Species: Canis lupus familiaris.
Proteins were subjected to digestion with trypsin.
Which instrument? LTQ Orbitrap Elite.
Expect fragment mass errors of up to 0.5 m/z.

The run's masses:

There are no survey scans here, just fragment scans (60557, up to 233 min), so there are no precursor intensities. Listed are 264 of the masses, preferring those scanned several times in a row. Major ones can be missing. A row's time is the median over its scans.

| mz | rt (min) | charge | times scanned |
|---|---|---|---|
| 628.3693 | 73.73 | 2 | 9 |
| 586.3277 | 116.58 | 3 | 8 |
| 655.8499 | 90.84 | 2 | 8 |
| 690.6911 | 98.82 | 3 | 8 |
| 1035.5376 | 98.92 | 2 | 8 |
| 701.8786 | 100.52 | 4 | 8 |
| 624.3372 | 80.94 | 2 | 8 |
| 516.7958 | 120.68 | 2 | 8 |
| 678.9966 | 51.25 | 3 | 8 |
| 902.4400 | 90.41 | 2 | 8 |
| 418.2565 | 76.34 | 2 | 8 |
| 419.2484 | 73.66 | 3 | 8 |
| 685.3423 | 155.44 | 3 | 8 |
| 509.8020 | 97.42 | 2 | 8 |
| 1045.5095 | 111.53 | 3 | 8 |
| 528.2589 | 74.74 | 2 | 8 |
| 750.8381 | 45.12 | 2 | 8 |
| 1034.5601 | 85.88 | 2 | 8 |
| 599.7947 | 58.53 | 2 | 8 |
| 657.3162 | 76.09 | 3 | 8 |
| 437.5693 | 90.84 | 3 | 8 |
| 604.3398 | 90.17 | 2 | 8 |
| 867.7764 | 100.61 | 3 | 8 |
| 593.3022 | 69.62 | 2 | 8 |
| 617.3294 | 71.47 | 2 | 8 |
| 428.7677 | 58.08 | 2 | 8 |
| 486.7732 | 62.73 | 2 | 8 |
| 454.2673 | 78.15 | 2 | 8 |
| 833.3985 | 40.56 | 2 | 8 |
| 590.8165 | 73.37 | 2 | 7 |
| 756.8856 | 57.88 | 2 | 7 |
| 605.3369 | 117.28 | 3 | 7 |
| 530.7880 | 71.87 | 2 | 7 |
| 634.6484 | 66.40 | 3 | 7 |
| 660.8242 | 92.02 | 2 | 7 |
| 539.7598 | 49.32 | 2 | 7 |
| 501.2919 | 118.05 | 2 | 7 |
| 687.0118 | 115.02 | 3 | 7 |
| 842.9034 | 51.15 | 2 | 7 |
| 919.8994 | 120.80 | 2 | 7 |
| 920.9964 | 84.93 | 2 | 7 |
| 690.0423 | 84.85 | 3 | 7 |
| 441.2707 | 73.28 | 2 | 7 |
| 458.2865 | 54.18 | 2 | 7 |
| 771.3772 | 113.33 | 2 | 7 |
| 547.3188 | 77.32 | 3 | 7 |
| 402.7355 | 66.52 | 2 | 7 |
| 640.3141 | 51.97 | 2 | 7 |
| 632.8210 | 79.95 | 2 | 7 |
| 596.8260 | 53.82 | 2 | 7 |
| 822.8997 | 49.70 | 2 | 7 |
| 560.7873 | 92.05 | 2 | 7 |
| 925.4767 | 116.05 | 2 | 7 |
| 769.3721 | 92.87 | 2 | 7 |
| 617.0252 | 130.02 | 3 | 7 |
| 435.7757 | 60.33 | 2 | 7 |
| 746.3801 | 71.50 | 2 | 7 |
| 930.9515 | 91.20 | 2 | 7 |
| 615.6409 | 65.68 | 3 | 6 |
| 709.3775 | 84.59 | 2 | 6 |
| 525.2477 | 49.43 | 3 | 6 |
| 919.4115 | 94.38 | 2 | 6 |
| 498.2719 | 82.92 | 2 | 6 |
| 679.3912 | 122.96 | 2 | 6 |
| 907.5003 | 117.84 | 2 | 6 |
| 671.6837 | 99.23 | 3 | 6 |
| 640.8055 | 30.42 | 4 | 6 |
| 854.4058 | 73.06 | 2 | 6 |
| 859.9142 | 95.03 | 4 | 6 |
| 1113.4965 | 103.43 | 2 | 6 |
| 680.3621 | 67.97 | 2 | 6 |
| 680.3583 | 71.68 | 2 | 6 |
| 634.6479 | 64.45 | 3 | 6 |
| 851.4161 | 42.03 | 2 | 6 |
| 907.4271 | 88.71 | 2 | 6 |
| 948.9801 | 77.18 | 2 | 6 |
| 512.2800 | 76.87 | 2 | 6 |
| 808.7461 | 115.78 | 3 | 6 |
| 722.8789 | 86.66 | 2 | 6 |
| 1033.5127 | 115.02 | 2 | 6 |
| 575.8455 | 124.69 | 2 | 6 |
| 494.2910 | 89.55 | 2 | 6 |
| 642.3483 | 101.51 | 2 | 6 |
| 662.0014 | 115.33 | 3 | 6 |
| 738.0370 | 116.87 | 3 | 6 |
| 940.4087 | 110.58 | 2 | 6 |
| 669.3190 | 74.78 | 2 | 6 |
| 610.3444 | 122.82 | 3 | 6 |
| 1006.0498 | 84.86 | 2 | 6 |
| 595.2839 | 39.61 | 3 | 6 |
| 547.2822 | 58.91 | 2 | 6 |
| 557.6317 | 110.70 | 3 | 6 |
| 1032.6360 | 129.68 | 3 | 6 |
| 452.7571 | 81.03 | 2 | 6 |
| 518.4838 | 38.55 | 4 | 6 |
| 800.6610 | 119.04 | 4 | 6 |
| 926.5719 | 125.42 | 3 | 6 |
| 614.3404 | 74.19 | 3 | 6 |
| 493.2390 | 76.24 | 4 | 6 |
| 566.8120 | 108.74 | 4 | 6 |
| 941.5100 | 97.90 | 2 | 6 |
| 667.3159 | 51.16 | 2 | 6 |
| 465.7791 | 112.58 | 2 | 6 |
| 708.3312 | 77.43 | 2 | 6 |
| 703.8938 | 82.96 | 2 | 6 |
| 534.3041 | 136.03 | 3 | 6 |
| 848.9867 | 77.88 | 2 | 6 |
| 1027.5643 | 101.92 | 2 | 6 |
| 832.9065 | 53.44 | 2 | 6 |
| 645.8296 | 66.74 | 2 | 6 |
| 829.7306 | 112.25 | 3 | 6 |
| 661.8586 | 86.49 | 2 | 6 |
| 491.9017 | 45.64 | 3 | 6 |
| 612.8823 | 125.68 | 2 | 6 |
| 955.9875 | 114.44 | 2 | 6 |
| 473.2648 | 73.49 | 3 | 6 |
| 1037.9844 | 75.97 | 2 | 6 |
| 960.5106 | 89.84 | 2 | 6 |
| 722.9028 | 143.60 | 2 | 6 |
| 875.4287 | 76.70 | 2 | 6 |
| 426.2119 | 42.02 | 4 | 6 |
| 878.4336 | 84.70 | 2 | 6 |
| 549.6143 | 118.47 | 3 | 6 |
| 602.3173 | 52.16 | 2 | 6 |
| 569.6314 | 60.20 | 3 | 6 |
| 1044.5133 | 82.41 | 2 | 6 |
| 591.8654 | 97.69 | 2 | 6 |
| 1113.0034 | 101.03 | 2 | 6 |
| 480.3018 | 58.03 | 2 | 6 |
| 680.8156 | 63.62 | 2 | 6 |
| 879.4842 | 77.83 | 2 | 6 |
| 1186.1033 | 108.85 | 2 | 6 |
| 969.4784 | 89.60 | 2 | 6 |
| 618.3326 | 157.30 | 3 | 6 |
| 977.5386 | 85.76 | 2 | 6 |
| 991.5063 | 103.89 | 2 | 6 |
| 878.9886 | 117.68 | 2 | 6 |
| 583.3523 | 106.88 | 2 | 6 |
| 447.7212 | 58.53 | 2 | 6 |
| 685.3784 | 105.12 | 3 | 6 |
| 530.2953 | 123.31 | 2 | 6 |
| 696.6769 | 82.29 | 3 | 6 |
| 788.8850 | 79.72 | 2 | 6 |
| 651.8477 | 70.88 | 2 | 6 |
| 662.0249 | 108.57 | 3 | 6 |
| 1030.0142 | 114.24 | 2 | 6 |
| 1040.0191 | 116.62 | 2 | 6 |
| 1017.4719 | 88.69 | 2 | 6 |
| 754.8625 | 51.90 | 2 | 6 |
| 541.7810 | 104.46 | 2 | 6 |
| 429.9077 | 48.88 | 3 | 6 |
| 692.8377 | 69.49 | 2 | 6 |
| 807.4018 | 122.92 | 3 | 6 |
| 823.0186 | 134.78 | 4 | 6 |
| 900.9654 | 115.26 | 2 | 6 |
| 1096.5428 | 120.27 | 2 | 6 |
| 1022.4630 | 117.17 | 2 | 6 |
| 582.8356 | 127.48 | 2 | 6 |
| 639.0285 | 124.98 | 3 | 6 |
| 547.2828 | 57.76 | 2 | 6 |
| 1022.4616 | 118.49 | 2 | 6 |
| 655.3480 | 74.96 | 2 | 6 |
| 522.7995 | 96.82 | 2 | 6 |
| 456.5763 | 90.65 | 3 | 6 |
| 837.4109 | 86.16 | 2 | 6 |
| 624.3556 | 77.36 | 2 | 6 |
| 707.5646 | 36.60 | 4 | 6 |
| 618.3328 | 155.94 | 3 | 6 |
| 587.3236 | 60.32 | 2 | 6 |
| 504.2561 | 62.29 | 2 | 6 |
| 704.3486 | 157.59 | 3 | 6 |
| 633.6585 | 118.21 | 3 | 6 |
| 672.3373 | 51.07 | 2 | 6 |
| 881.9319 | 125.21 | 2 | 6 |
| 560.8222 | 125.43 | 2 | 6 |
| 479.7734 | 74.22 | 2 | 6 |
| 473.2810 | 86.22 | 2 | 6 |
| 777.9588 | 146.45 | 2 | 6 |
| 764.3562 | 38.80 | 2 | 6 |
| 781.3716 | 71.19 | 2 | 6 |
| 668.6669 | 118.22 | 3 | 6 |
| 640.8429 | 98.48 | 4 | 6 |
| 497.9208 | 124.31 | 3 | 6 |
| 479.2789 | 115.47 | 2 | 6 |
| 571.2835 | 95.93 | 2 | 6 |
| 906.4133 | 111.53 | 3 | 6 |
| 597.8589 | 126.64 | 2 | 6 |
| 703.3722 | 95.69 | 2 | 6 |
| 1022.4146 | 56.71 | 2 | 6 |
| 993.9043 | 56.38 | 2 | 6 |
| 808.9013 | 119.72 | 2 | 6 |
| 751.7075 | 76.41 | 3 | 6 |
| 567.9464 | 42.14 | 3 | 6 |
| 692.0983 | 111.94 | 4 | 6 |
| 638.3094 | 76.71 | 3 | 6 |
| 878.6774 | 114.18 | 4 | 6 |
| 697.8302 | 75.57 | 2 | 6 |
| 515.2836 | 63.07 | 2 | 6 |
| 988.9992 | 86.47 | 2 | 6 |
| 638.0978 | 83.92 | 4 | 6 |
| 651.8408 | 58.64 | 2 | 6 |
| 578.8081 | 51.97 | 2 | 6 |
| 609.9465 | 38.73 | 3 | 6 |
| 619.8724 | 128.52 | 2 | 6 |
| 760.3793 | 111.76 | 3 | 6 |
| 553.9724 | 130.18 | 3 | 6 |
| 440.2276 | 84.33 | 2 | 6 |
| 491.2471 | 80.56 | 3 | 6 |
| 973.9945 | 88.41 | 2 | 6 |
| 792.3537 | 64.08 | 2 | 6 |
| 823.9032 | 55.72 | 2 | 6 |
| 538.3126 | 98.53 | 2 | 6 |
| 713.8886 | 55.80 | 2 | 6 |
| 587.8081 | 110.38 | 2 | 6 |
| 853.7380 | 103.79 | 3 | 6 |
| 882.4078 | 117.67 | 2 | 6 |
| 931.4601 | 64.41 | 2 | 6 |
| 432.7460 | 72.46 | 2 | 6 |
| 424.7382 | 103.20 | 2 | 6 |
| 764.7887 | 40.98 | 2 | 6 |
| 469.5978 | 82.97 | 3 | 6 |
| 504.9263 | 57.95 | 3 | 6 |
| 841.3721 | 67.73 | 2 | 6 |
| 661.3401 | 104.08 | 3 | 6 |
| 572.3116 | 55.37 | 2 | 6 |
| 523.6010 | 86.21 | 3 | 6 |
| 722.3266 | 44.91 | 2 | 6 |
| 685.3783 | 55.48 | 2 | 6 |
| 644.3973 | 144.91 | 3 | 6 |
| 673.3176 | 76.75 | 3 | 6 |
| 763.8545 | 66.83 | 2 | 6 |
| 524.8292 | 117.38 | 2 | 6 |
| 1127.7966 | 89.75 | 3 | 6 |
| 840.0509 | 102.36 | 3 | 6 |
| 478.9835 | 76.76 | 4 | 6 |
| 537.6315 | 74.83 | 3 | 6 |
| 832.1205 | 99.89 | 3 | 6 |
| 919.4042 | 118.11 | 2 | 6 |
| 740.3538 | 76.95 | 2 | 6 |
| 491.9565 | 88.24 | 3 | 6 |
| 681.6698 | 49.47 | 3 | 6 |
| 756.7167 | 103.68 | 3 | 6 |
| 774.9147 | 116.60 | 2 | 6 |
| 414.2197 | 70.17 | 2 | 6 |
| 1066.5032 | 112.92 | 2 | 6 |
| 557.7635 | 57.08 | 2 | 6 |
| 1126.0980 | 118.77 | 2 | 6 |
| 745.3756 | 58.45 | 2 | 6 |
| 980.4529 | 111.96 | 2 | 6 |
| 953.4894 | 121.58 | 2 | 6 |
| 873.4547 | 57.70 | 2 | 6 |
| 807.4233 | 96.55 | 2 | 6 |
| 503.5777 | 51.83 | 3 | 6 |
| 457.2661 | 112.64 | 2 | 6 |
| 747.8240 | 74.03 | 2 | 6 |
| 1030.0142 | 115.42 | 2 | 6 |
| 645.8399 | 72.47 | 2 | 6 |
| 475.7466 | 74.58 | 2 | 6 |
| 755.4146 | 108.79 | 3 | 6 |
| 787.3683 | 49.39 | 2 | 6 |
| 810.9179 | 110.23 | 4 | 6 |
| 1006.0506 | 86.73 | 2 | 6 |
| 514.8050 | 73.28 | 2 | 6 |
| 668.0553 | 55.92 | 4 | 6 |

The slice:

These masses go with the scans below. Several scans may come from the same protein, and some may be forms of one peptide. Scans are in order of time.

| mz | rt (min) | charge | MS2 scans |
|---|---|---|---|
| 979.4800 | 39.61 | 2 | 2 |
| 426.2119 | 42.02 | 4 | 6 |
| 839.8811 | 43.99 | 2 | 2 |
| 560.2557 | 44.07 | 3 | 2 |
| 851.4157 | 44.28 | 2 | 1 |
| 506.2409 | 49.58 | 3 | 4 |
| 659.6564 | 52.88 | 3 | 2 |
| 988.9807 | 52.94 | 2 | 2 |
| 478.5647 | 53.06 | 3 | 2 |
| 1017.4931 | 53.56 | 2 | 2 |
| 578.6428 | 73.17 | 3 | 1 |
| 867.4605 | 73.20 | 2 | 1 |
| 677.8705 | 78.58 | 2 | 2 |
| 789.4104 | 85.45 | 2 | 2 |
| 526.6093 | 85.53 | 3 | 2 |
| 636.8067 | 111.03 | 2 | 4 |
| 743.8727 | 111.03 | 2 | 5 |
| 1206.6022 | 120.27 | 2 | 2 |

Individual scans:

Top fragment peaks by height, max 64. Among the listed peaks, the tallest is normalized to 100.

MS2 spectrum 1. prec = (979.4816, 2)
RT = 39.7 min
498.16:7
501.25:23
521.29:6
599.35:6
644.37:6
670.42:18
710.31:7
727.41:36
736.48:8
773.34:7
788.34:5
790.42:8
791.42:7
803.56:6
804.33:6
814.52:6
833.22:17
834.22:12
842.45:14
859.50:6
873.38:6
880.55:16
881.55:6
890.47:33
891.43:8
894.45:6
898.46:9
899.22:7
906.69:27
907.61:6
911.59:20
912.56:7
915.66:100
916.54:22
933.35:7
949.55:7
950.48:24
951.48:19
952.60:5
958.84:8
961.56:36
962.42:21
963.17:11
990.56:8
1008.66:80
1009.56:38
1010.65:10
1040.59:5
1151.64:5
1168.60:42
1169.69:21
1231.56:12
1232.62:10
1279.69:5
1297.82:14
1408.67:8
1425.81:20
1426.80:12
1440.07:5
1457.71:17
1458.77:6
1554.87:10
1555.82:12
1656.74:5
Fragment matches: y4 501.25, b5-NH3 644.37, y6 727.41, b6-NH3 773.34, b6 790.42, y7 814.52, y8-NH3 894.45, b15++ or y15-H2O++ 906.69, y8 911.59, y8 13C 912.56, y15++ 915.66, b7-NH3 933.35, b7 950.48, y9-H2O 990.56, y9 1008.66, y9 13C 1009.56, y10-NH3 1151.64, y10 1168.60, y10 13C 1169.69, b10 1231.56, b10 13C 1232.62, y11-H2O 1279.69, y11 1297.82, y12-NH3 1408.67, y12 1425.81, y12 13C 1426.80, b12 1457.71, b12 13C 1458.77, y13 1554.87, y13 13C 1555.82
Rank 1: KFQEQEC[Carbamidomethyl]PPSPEPTRK
Chance of being right: 99%
Protein: RAS related 2 (RRAS2, A0A8C0T5I9)

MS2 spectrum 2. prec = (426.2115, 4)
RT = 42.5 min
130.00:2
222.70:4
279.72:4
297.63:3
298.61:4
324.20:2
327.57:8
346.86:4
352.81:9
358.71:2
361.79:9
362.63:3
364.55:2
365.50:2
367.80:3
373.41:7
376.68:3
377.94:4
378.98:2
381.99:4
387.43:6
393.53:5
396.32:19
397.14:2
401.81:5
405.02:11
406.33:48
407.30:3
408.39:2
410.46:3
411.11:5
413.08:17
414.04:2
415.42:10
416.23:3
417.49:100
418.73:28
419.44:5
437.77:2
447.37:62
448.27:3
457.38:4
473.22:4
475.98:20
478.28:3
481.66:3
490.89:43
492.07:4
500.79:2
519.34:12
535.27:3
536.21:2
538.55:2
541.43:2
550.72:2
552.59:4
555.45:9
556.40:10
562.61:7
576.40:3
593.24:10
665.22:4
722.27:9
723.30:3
Fragment matches: no assignments
Rank 1: no peptide assigned

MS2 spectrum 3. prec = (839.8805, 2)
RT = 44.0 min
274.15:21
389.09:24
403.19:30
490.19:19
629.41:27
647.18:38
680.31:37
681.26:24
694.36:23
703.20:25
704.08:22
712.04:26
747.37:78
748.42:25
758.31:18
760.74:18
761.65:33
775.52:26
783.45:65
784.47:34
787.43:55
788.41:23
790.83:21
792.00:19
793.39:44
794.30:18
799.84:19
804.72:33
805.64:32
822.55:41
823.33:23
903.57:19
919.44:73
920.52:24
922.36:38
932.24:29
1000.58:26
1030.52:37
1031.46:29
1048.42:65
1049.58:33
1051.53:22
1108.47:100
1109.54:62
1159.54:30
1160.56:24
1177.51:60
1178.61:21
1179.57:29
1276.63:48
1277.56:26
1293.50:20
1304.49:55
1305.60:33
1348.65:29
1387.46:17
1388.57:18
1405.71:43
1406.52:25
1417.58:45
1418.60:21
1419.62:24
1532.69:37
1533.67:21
Fragment matches: b2 274.15, b3 403.19, y4 490.19, y12-H2O++ 694.36, y6 747.37, y6 13C 748.42, y13++ 783.45, y8 919.44, y8 13C 920.52, b8 932.24, y9 1048.42, y9 13C 1049.58, y10 1177.51, y10 13C 1178.61, y11 1276.63, y11 13C 1277.56, b11 1304.49, b11 13C 1305.60, y12-NH3 1388.57, y12 1405.71, y12 13C 1406.52, b12 1417.58, b12 13C 1418.60, b13 1532.69, b13 13C 1533.67
Rank 1: IC[Carbamidomethyl]EVEEGDKEDIDK
Chance of being right: 99%
Protein: aldehyde dehydrogenase (NAD(+)) (ALDH1A1, A0A8C0RUB5)

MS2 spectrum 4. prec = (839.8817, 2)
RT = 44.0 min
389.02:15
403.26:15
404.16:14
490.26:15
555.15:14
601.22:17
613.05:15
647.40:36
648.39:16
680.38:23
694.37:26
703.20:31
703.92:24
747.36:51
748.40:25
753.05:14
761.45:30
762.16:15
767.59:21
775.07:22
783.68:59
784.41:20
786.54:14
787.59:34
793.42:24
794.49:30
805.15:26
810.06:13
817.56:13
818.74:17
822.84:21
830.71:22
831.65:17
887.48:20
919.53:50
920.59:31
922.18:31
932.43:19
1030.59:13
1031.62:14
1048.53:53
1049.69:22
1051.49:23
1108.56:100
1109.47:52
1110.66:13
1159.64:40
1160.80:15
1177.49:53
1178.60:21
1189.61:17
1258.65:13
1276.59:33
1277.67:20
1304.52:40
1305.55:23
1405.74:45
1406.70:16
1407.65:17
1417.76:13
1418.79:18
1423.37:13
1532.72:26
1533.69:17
Same precursor as scan 3 and at about the same time. The peaks in common include that scan's y4, y6, y8, y9, y10, y11, y12 and y13++.
Fragment matches: b3 403.26, y4 490.26, y5-H2O 601.22, y12++ 703.20, y6 747.36, y6 13C 748.40, y13++ 783.68, precursor-H2O++ 830.71, y8 919.53, y8 13C 920.59, b8 932.43, y9 1048.53, y9 13C 1049.69, y10 1177.49, y10 13C 1178.60, b10 1189.61, y11-H2O 1258.65, y11 1276.59, y11 13C 1277.67, b11 1304.52, b11 13C 1305.55, y12 1405.74, y12 13C 1406.70, b12 1417.76, b13 1532.72, b13 13C 1533.69
Rank 1: IC[Carbamidomethyl]EVEEGDKEDIDK
Chance of being right: 99%
Protein: aldehyde dehydrogenase (NAD(+)) (ALDH1A1, A0A8C0RUB5)

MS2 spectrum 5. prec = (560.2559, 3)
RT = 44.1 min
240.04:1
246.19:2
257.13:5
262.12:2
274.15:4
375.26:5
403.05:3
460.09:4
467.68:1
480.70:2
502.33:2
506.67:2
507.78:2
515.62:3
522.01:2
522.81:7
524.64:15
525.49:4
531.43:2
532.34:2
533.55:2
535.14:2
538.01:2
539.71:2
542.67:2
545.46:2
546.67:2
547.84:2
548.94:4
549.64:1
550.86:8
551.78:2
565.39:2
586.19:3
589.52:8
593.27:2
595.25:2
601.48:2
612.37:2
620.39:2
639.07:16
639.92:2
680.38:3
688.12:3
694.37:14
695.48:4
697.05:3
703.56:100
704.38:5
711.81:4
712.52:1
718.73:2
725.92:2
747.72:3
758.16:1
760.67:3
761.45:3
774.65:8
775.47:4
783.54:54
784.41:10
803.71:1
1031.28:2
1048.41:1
Same neutral mass as scan 3, at another charge and at about the same time. Shared peaks include that scan's b2, b3 and y13++.
Fragment matches: b2 274.15, b3 403.05, y9++ 524.64, y10++ 589.52, y11++ 639.07, y12-H2O++ 694.37, y12++ 703.56, y13++ 783.54
Rank 1: IC[Carbamidomethyl]EVEEGDKEDIDK
Chance of being right: 99%
Protein: aldehyde dehydrogenase (NAD(+)) (ALDH1A1, A0A8C0RUB5)

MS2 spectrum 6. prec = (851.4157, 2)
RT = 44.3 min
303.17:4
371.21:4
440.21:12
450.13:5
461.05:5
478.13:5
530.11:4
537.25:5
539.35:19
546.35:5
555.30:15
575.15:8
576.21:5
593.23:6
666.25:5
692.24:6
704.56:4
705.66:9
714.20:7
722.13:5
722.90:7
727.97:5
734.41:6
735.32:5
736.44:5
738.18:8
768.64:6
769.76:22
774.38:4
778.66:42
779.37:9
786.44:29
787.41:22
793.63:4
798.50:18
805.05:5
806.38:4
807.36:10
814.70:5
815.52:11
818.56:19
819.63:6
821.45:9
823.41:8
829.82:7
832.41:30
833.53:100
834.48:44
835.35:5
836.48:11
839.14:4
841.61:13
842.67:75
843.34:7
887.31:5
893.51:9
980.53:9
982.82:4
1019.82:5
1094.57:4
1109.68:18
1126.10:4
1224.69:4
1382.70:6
Fragment matches: y2 303.17, y3 440.21, a3 450.13, b3-NH3 461.05, b3 478.13, y4 539.35, y10++ 555.30, b4-H2O 575.15, b4 593.23, b5 722.13, b13++ or y13-H2O++ 778.66, y7-H2O 818.56, y7-H2O 13C 819.63, y7 836.48, precursor-H2O++ 842.67, y8 893.51, y9 980.53, y10 1109.68, y11 1224.69, b12-NH3 1382.70
Rank 1: QE[Carbamidomethyl]YDESGPSIVHRK
Chance of being right: 35%
Other possibilities: QEYD[Carbamidomethyl]ESGPSIVHRK (25%); [Carbamidomethyl]-QEYDESGPSIVHRK (10%)
The site of the modification is ambiguous.
Protein: Actin, cytoplasmic 1 (ACTB, O18840), if the peptide is right

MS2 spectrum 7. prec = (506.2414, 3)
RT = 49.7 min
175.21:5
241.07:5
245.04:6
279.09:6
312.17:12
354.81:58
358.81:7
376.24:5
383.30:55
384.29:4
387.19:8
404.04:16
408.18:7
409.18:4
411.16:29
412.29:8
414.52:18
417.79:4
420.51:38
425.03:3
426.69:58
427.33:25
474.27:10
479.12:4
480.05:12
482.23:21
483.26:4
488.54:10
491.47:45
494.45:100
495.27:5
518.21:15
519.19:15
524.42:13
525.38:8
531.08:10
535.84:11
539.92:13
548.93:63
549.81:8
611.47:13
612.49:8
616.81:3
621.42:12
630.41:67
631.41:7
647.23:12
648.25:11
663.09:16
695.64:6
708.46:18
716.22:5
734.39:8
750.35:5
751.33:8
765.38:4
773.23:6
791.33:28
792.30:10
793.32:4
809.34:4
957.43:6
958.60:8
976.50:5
Fragment matches: y1 175.21, b2-NH3 241.07, y2 312.17, y6++ 354.81, y7++ 383.30, y3 411.16, y3 13C 412.29, y8-H2O++ 417.79, y11+++ 420.51, y8++ 426.69, y9++ 491.47, b4-H2O 518.21, b4-NH3 519.19, y4 524.42, y10-H2O++ 539.92, y10++ 548.93, y5 611.47, y11-H2O++ 621.42, y11++ 630.41, b5-H2O 647.23, y6 708.46, y7 765.38, b7-H2O 791.33, b7-H2O 13C 792.30, b7 809.34
Rank 1: QEYDESGPSIVHR
Chance of being right: 99%
Protein: Actin, cytoplasmic 1 (ACTB, O18840)

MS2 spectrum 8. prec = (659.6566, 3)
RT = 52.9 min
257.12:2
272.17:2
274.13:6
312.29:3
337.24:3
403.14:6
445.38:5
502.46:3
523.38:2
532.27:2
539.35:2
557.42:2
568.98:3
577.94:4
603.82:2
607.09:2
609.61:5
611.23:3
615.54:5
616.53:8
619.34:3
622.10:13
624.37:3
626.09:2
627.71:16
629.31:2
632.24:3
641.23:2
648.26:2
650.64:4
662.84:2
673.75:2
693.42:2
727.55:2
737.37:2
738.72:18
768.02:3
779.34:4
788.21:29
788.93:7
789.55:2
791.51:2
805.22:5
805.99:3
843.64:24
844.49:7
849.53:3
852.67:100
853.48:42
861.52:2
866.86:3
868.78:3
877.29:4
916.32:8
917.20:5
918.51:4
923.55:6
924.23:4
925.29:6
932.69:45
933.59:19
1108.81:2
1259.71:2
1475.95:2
Compared with scan 4, the neutral mass is about 298.20 Da heavier. The peaks in common include scan 4's b3. Shifted by that mass, divided by the ion's charge: that scan's y12++ to 852.67 (y15++ here), y13++ to 932.69 (y16++ here).
Fragment matches: b2 274.13, y6++ 337.24, b3 403.14, y4 445.38, y11++ 609.61, y16+++ 622.10, y13++ 738.72, y14++ or y7 788.21, y15-H2O++ 843.64, y15++ 852.67, b16++ 916.32, y16++ 932.69
Rank 1: IC[Carbamidomethyl]EVEEGDKEDIDKAVK
Chance of being right: 99%
Protein: aldehyde dehydrogenase (NAD(+)) (ALDH1A1, A0A8C0RUB5)

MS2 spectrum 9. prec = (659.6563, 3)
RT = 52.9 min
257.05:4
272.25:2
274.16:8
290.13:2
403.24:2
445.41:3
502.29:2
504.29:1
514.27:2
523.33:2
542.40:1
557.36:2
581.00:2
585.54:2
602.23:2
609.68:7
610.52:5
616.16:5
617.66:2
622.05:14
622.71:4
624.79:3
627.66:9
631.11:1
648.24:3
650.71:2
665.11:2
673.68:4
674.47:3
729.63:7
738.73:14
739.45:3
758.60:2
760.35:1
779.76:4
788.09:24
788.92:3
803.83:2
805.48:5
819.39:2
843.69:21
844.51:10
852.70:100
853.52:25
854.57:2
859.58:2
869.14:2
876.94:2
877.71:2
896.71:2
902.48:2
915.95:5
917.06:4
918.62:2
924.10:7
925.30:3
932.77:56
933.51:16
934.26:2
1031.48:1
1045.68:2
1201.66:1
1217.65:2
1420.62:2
Same precursor as scan 8 and at about the same time. Shared peaks include that scan's b3, b16++, y4, y11++, y13++, y15++, y16++ and y16+++.
Fragment matches: b2 274.16, b3 403.24, y4 445.41, b4 502.29, y9++ 523.33, y11++ 609.68, y16+++ 622.05, y13++ 738.73, y14++ 788.09, y15-H2O++ 843.69, y15++ 852.70, b16++ 915.95, y16++ 932.77, y11 1217.65
Rank 1: IC[Carbamidomethyl]EVEEGDKEDIDKAVK
Chance of being right: 99%
Protein: aldehyde dehydrogenase (NAD(+)) (ALDH1A1, A0A8C0RUB5)

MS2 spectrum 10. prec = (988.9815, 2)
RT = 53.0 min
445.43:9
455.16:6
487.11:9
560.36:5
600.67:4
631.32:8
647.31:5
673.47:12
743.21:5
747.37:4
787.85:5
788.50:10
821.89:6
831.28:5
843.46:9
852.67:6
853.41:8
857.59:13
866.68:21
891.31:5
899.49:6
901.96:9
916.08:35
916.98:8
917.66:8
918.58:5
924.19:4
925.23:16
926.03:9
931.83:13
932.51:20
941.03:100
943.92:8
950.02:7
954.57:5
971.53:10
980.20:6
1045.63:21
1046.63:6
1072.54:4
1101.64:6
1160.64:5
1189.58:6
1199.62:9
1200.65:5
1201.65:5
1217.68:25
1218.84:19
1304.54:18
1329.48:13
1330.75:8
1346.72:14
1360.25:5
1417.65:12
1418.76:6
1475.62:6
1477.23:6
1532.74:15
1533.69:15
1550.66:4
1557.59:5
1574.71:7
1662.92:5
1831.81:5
Same neutral mass as scan 8, at another charge and at about the same time. Recurring here: scan 8's b16++, y4 and y15++.
Fragment matches: y4 445.43, y5 560.36, b5 631.32, y6 673.47, y14++ 787.85, y7 788.50, y15-H2O++ 843.46, y15++ 852.67, b15-H2O++ 857.59, b15++ 866.68, y8-H2O 899.49, b16++ 916.08, y8 917.66, y8 13C 918.58, y16++ or b8 932.51, precursor-H2O++ 980.20, y9 1045.63, y9 13C 1046.63, y10 1160.64, b10 1189.58, y11-H2O 1199.62, y11 1217.68, y11 13C 1218.84, b11 1304.54, y12 1346.72, b12 1417.65, b12 13C 1418.76, y13 1475.62, b13 1532.74, b13 13C 1533.69, y14 1574.71
Rank 1: IC[Carbamidomethyl]EVEEGDKEDIDKAVK
Chance of being right: 99%
Protein: aldehyde dehydrogenase (NAD(+)) (ALDH1A1, A0A8C0RUB5)

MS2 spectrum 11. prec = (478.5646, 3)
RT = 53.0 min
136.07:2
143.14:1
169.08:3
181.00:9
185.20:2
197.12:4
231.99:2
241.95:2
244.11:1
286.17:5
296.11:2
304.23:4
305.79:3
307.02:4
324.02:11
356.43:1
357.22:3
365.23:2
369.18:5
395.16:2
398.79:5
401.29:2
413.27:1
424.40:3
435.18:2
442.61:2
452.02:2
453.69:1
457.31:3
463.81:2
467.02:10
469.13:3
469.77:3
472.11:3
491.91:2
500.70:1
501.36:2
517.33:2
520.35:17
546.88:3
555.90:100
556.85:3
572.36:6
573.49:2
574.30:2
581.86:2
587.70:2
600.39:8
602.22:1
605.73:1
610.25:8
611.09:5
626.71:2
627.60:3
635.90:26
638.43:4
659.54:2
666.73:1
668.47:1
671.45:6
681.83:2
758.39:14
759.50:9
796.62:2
Fragment matches: b2 324.02, y3 369.18, b3 395.16, y7++ 398.79, y9++ 520.35, y10++ 555.90, y11++ 635.90
Rank 1: YC[Carbamidomethyl]AGWADKIHGR
Chance of being right: 99%
Protein: aldehyde dehydrogenase (NAD(+)) (ALDH1A1, A0A8C0RUB5)

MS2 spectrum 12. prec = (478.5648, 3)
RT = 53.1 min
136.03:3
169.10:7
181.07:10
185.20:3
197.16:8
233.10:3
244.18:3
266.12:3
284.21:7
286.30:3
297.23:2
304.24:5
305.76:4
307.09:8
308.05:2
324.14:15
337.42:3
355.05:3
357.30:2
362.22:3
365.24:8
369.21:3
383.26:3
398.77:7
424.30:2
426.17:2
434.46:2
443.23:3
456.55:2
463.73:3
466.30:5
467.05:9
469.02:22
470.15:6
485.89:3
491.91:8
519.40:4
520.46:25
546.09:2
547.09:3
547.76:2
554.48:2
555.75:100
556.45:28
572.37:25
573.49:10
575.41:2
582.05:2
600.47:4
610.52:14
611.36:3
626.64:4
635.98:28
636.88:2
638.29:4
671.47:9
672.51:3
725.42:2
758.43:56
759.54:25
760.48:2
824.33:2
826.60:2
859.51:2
Same precursor as scan 11 and at about the same time. The peaks in common include scan 11's b2, y3, y7++, y9++, y10++ and y11++.
Fragment matches: b2 324.14, y3 369.21, y7++ 398.77, y8++ 491.91, y9++ 520.46, y10++ 555.75, y5 610.52, y5 13C 611.36, y11++ 635.98, b5 638.29, y6 725.42, b7 824.33
Rank 1: YC[Carbamidomethyl]AGWADKIHGR
Chance of being right: 99%
Protein: aldehyde dehydrogenase (NAD(+)) (ALDH1A1, A0A8C0RUB5)

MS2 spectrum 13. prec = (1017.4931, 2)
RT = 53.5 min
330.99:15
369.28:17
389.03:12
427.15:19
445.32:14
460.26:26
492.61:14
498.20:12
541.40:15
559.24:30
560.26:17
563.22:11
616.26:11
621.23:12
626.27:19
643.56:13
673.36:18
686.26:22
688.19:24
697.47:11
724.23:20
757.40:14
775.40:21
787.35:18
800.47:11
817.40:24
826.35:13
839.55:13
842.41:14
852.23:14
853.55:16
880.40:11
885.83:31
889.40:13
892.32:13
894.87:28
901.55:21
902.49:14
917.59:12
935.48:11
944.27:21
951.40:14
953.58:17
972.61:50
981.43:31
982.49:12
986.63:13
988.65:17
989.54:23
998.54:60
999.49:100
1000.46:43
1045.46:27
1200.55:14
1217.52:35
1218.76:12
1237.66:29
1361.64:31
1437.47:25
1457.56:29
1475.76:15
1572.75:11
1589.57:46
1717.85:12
Relative to scan 10, the neutral mass is about 57.02 Da heavier. Shared peaks include that scan's y4, y6, y8, y9, y11 and y13. Moved by the same mass: that scan's b5 to 688.19, b11 to 1361.64, b13 to 1589.57.
Fragment matches: b2 330.99, y4-H2O 427.15, y4 445.32, b3 460.26, b4-H2O 541.40, b4 559.24, y6 673.36, b5 688.19, b6 817.40, y8 917.59, b8 989.54, y9 1045.46, y11-NH3 1200.55, y11 1217.52, b11 1361.64, b12-NH3 or y13-H2O 1457.56, y13 1475.76, b13-NH3 1572.75, b13 1589.57, b14 1717.85
Rank 1: [Carbamidomethyl]-IC[Carbamidomethyl]EVEEGDKEDIDKAVK
Chance of being right: 90%
Protein: aldehyde dehydrogenase (NAD(+)) (ALDH1A1, A0A8C0RUB5)

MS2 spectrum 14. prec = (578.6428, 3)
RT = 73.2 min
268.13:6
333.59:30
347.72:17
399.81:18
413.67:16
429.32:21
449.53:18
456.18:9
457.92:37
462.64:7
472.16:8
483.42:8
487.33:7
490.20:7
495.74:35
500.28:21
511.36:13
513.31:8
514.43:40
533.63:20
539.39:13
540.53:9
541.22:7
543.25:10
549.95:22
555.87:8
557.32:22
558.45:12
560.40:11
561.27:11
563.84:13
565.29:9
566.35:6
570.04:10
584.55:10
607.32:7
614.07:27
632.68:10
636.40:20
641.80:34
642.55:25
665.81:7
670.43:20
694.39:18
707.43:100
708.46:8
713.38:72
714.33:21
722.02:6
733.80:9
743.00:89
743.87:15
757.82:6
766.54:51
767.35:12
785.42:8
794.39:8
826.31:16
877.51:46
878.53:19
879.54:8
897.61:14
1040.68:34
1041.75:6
Fragment matches: b6++ 347.72, b7++ 429.32, b4 456.18, b8++ 457.92, b9++ 514.43, b5-H2O 539.39, b10++ 549.95, b5 557.32, y5 565.29, b12++ 614.07, y6 636.40, b13++ 670.43, b6 694.39, y7 707.43, y7 13C 708.46, b15-H2O++ 785.42, b15++ 794.39, y9 877.51, y9 13C 878.53, y10 1040.68, y10 13C 1041.75
Rank 1: RANNTHYGLAAGIFTK
Chance of being right: 99%
Protein: aldehyde dehydrogenase (NAD(+)) (ALDH1A1, A0A8C0RUB5)

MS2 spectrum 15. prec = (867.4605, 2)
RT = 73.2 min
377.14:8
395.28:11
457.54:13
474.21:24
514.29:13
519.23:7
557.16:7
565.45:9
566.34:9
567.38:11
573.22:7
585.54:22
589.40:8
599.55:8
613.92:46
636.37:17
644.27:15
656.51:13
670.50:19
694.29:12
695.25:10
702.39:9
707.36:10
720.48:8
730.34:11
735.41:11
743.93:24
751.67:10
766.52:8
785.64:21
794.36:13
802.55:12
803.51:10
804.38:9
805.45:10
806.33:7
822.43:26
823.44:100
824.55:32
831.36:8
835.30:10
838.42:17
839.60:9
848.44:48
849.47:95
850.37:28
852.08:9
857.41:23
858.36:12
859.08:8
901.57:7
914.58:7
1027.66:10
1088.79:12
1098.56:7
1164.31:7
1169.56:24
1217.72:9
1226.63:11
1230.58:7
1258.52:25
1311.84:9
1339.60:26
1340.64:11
The same neutral mass as scan 14, in a different charge state and at about the same time. Recurring here: that scan's b5, b6, b12++, b13++, y5, y6 and y7.
Fragment matches: y3 395.28, b5 557.16, y5 565.45, y11++ 589.40, b12++ 613.92, y6 636.37, b13++ 670.50, b6 694.29, y7 707.36, b7 857.41, b8 914.58, b10 1098.56, b11 1169.56, b12 1226.63, b13 1339.60, b13 13C 1340.64
Rank 1: RANNTHYGLAAGIFTK
Chance of being right: 99%
Protein: aldehyde dehydrogenase (NAD(+)) (ALDH1A1, A0A8C0RUB5)

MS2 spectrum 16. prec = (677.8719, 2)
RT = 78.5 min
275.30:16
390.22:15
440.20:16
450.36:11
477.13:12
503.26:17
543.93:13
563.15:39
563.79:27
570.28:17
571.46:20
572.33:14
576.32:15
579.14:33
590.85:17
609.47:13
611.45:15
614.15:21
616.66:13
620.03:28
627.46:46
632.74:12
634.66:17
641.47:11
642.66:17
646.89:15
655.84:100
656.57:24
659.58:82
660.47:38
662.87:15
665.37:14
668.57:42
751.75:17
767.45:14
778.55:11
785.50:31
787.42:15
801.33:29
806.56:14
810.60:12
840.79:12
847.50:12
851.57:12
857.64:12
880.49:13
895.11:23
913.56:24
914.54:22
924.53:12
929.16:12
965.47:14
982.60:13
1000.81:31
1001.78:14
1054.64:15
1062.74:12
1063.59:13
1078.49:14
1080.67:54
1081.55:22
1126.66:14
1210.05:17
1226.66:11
Fragment matches: y2 275.30, y3 390.22, y4 503.26, b6 570.28, y11++ 579.14, b7-H2O 609.47, b7 or y12++ 627.46, precursor-H2O++ 668.57, y7 785.50, y8 913.56, b10 965.47, y9-H2O 982.60, y9 1000.81, y9 13C 1001.78, b11-NH3 1063.59, b11 1080.67, b11 13C 1081.55
Rank 1: TPGVSQGPQIDKK
Chance of being right: 99%
Protein: aldehyde dehydrogenase (NAD(+)) (ALDH1A1, A0A8C0RUB5)

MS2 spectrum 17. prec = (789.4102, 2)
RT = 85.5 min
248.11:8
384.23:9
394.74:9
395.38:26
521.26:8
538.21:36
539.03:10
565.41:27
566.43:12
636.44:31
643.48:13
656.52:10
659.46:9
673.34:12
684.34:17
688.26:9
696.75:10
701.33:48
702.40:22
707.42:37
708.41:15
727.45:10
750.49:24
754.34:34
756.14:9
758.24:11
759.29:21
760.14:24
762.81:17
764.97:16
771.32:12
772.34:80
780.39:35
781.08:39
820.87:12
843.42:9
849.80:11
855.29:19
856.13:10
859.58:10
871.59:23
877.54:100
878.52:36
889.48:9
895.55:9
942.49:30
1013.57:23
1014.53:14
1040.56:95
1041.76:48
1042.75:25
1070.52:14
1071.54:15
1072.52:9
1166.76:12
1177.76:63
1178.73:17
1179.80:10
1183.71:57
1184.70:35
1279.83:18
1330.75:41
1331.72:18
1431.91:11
Against scan 15, the neutral mass is about 156.10 Da lighter. Shared peaks include scan 15's y3, y5, y6 and y7. Moved by the same mass: scan 15's b6 to 538.21 (b5 here), b7 to 701.33 (b6 here), b10 to 942.49 (b9 here), b11 to 1013.57 (b10 here), b12 to 1070.52 (b11 here).
Fragment matches: y2 248.11, b4-NH3 384.23, y3 395.38, b5-NH3 521.26, b5 538.21, b5 13C 539.03, y5 565.41, y5 13C 566.43, y6 636.44, a6 673.34, b6-NH3 684.34, b6 701.33, b6 13C 702.40, y7 707.42, y7 13C 708.41, y14++ 754.34, precursor-H2O++ 780.39, y9-H2O 859.58, b8 871.59, y9 877.54, y9 13C 878.52, b9 942.49, b10 1013.57, b10 13C 1014.53, y10 1040.56, y10 13C 1041.76, b11 1070.52, y11 1177.76, y11 13C 1178.73, b12 1183.71, b12 13C 1184.70, b13 1330.75, b13 13C 1331.72, b14 1431.91
Rank 1: ANNTHYGLAAGIFTK
Chance of being right: 99%
Protein: aldehyde dehydrogenase (NAD(+)) (ALDH1A1, A0A8C0RUB5)

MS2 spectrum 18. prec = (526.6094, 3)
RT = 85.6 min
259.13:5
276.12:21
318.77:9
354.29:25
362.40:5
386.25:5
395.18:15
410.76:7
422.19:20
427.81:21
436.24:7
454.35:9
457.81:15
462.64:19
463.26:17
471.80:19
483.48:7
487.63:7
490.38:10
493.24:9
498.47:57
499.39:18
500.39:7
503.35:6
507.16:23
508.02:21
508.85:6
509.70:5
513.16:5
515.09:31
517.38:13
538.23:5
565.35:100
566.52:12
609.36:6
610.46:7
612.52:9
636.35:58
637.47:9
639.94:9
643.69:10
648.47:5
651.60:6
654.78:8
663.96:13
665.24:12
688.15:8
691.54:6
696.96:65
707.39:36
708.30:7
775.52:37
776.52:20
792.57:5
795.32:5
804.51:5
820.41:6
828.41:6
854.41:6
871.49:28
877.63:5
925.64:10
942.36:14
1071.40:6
Same neutral mass as scan 17, in a different charge state and at about the same time. Recurring here: scan 17's b5, b8, b9, y3, y5, y6, y7 and y9.
Fragment matches: y6++ 318.77, y7++ 354.29, y3 395.18, y8++ 410.76, b8++ 436.24, b9++ 471.80, b10-H2O++ 498.47, b10++ 507.16, b5 538.23, y5 565.35, y5 13C 566.52, y6 636.35, y6 13C 637.47, y12++ 639.94, y13++ 696.96, y7 707.39, y7 13C 708.30, y8 820.41, b8 871.49, y9 877.63, b9 942.36
Rank 1: ANNTHYGLAAGIFTK
Chance of being right: 99%
Protein: aldehyde dehydrogenase (NAD(+)) (ALDH1A1, A0A8C0RUB5)

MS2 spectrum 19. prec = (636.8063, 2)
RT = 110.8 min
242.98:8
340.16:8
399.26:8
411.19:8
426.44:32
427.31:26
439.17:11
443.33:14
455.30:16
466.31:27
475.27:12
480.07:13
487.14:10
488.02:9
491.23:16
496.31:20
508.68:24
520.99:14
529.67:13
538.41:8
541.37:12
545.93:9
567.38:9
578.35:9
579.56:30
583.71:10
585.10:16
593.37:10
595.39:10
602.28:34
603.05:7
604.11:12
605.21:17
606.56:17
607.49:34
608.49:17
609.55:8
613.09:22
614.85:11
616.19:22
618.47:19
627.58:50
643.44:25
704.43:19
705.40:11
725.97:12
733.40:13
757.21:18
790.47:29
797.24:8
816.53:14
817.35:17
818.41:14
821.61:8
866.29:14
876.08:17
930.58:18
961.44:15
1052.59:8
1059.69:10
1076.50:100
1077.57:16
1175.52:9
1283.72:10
Fragment matches: y3 439.17, b5-NH3 466.31, y4 496.31, precursor-H2O++ 627.58, y5 643.44, y6 790.47, b8-H2O 816.53, b8-NH3 817.35, y8 961.44, y9 1076.50, y9 13C 1077.57, y10 1175.52
Rank 1: PVDGNFFGYTR
Chance of being right: 99%
Protein: aldehyde dehydrogenase (NAD(+)) (ALDH1A1, A0A8C0RUB5)

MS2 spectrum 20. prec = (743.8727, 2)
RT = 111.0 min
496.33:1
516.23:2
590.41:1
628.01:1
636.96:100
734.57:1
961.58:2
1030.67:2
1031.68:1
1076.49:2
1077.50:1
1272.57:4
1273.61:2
Fragment matches: y4 496.33, y11++ 636.96, y8 961.58, b10-H2O 1030.67, y11 1272.57, y11 13C 1273.61
Rank 1: TIPVDGNFFGYTR
Chance of being right: 90%
Protein: aldehyde dehydrogenase (NAD(+)) (ALDH1A1, A0A8C0RUB5)

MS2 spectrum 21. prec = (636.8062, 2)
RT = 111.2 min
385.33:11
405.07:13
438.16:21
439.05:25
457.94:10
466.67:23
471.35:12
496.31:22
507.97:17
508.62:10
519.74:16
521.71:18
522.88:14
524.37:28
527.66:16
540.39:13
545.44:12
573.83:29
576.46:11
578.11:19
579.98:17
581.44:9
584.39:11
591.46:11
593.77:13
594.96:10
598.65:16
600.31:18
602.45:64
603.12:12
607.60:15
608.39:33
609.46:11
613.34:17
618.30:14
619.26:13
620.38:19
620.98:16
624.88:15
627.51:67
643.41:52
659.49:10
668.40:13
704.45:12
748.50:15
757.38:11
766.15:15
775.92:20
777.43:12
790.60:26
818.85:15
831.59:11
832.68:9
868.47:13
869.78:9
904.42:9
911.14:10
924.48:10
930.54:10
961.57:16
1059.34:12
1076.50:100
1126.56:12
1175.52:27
Same precursor as scan 19 and at about the same time. The peaks in common include that scan's y4, y5, y6, y8, y9 and y10.
Fragment matches: y4 496.31, b6-NH3 613.34, precursor-H2O++ 627.51, y5 643.41, b7 777.43, y6 790.60, y7 904.42, y8 961.57, y9 1076.50, y10 1175.52
Rank 1: PVDGNFFGYTR
Chance of being right: 99%
Protein: aldehyde dehydrogenase (NAD(+)) (ALDH1A1, A0A8C0RUB5)

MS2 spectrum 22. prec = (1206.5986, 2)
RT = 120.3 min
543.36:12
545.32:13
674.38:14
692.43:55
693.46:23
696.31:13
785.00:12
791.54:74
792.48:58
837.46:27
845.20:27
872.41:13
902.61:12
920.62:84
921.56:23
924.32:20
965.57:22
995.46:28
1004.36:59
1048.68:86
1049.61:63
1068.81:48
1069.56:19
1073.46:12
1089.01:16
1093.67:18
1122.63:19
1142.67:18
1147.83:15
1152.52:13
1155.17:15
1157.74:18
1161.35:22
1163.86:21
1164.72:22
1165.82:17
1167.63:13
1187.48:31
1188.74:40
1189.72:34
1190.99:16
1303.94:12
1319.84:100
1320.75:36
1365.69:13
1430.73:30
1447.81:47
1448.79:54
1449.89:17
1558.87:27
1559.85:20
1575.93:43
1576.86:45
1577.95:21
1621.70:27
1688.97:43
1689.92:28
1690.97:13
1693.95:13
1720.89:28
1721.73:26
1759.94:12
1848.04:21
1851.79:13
Fragment matches: y5 545.32, y6-H2O 674.38, y6 692.43, y6 13C 693.46, a6 696.31, y7 791.54, b7 837.46, y15++ 845.20, y8-H2O 902.61, y8 920.62, y8 13C 921.56, y17++ 924.32, b8 965.57, y18++ 1004.36, y9 1048.68, y9 13C 1049.61, y19++ 1068.81, b9 1093.67, y10 1147.83, y12 1319.84, y12 13C 1320.75, y13 1447.81, y14-NH3 1558.87, y14-NH3 13C 1559.85, y14 1575.93, y14 13C 1576.86, b14 1621.70, y15 1688.97, y15 13C 1689.92, b15 1720.89, b15 13C 1721.73, y16 1759.94
Rank 1: YLEC[Carbamidomethyl]SALQQDGVKEVFAEAVR
Chance of being right: 99%
Protein: Rho-related GTP-binding protein RhoG (RHOG, A0A8C0P9M4)

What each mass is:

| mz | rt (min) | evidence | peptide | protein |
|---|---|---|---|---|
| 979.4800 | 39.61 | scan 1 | KFQEQEC[Carbamidomethyl]PPSPEPTRK | RRAS2 |
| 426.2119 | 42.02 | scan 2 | unassigned | - |
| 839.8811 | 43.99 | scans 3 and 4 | IC[Carbamidomethyl]EVEEGDKEDIDK | ALDH1A1 |
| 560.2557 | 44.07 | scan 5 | IC[Carbamidomethyl]EVEEGDKEDIDK | ALDH1A1 |
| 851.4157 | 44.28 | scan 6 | QE[Carbamidomethyl]YDESGPSIVHRK (only a guess) | ACTB, if the peptide is right |
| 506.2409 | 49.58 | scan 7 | QEYDESGPSIVHR | ACTB |
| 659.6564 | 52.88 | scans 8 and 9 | IC[Carbamidomethyl]EVEEGDKEDIDKAVK | ALDH1A1 |
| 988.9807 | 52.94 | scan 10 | IC[Carbamidomethyl]EVEEGDKEDIDKAVK | ALDH1A1 |
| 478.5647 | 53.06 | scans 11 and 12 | YC[Carbamidomethyl]AGWADKIHGR | ALDH1A1 |
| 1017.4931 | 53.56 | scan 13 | [Carbamidomethyl]-IC[Carbamidomethyl]EVEEGDKEDIDKAVK | ALDH1A1 |
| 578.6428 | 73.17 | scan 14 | RANNTHYGLAAGIFTK | ALDH1A1 |
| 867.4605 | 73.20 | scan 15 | RANNTHYGLAAGIFTK | ALDH1A1 |
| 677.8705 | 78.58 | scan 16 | TPGVSQGPQIDKK | ALDH1A1 |
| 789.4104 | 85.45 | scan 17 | ANNTHYGLAAGIFTK | ALDH1A1 |
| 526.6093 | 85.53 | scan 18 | ANNTHYGLAAGIFTK | ALDH1A1 |
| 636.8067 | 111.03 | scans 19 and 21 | PVDGNFFGYTR | ALDH1A1 |
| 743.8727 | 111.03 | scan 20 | TIPVDGNFFGYTR | ALDH1A1 |
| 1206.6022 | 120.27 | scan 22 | YLEC[Carbamidomethyl]SALQQDGVKEVFAEAVR | RHOG |

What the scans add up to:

- Scans 3, 4, 5, 8, 9, 10, 11, 12, 13, 14, 15, 16, 17, 18, 19, 20 and 21: 8 peptides of aldehyde dehydrogenase (NAD(+)) (ALDH1A1, A0A8C0RUB5). These scans cover residues 49-65, 132-156, 337-349 and 420-435 of its 501 residues.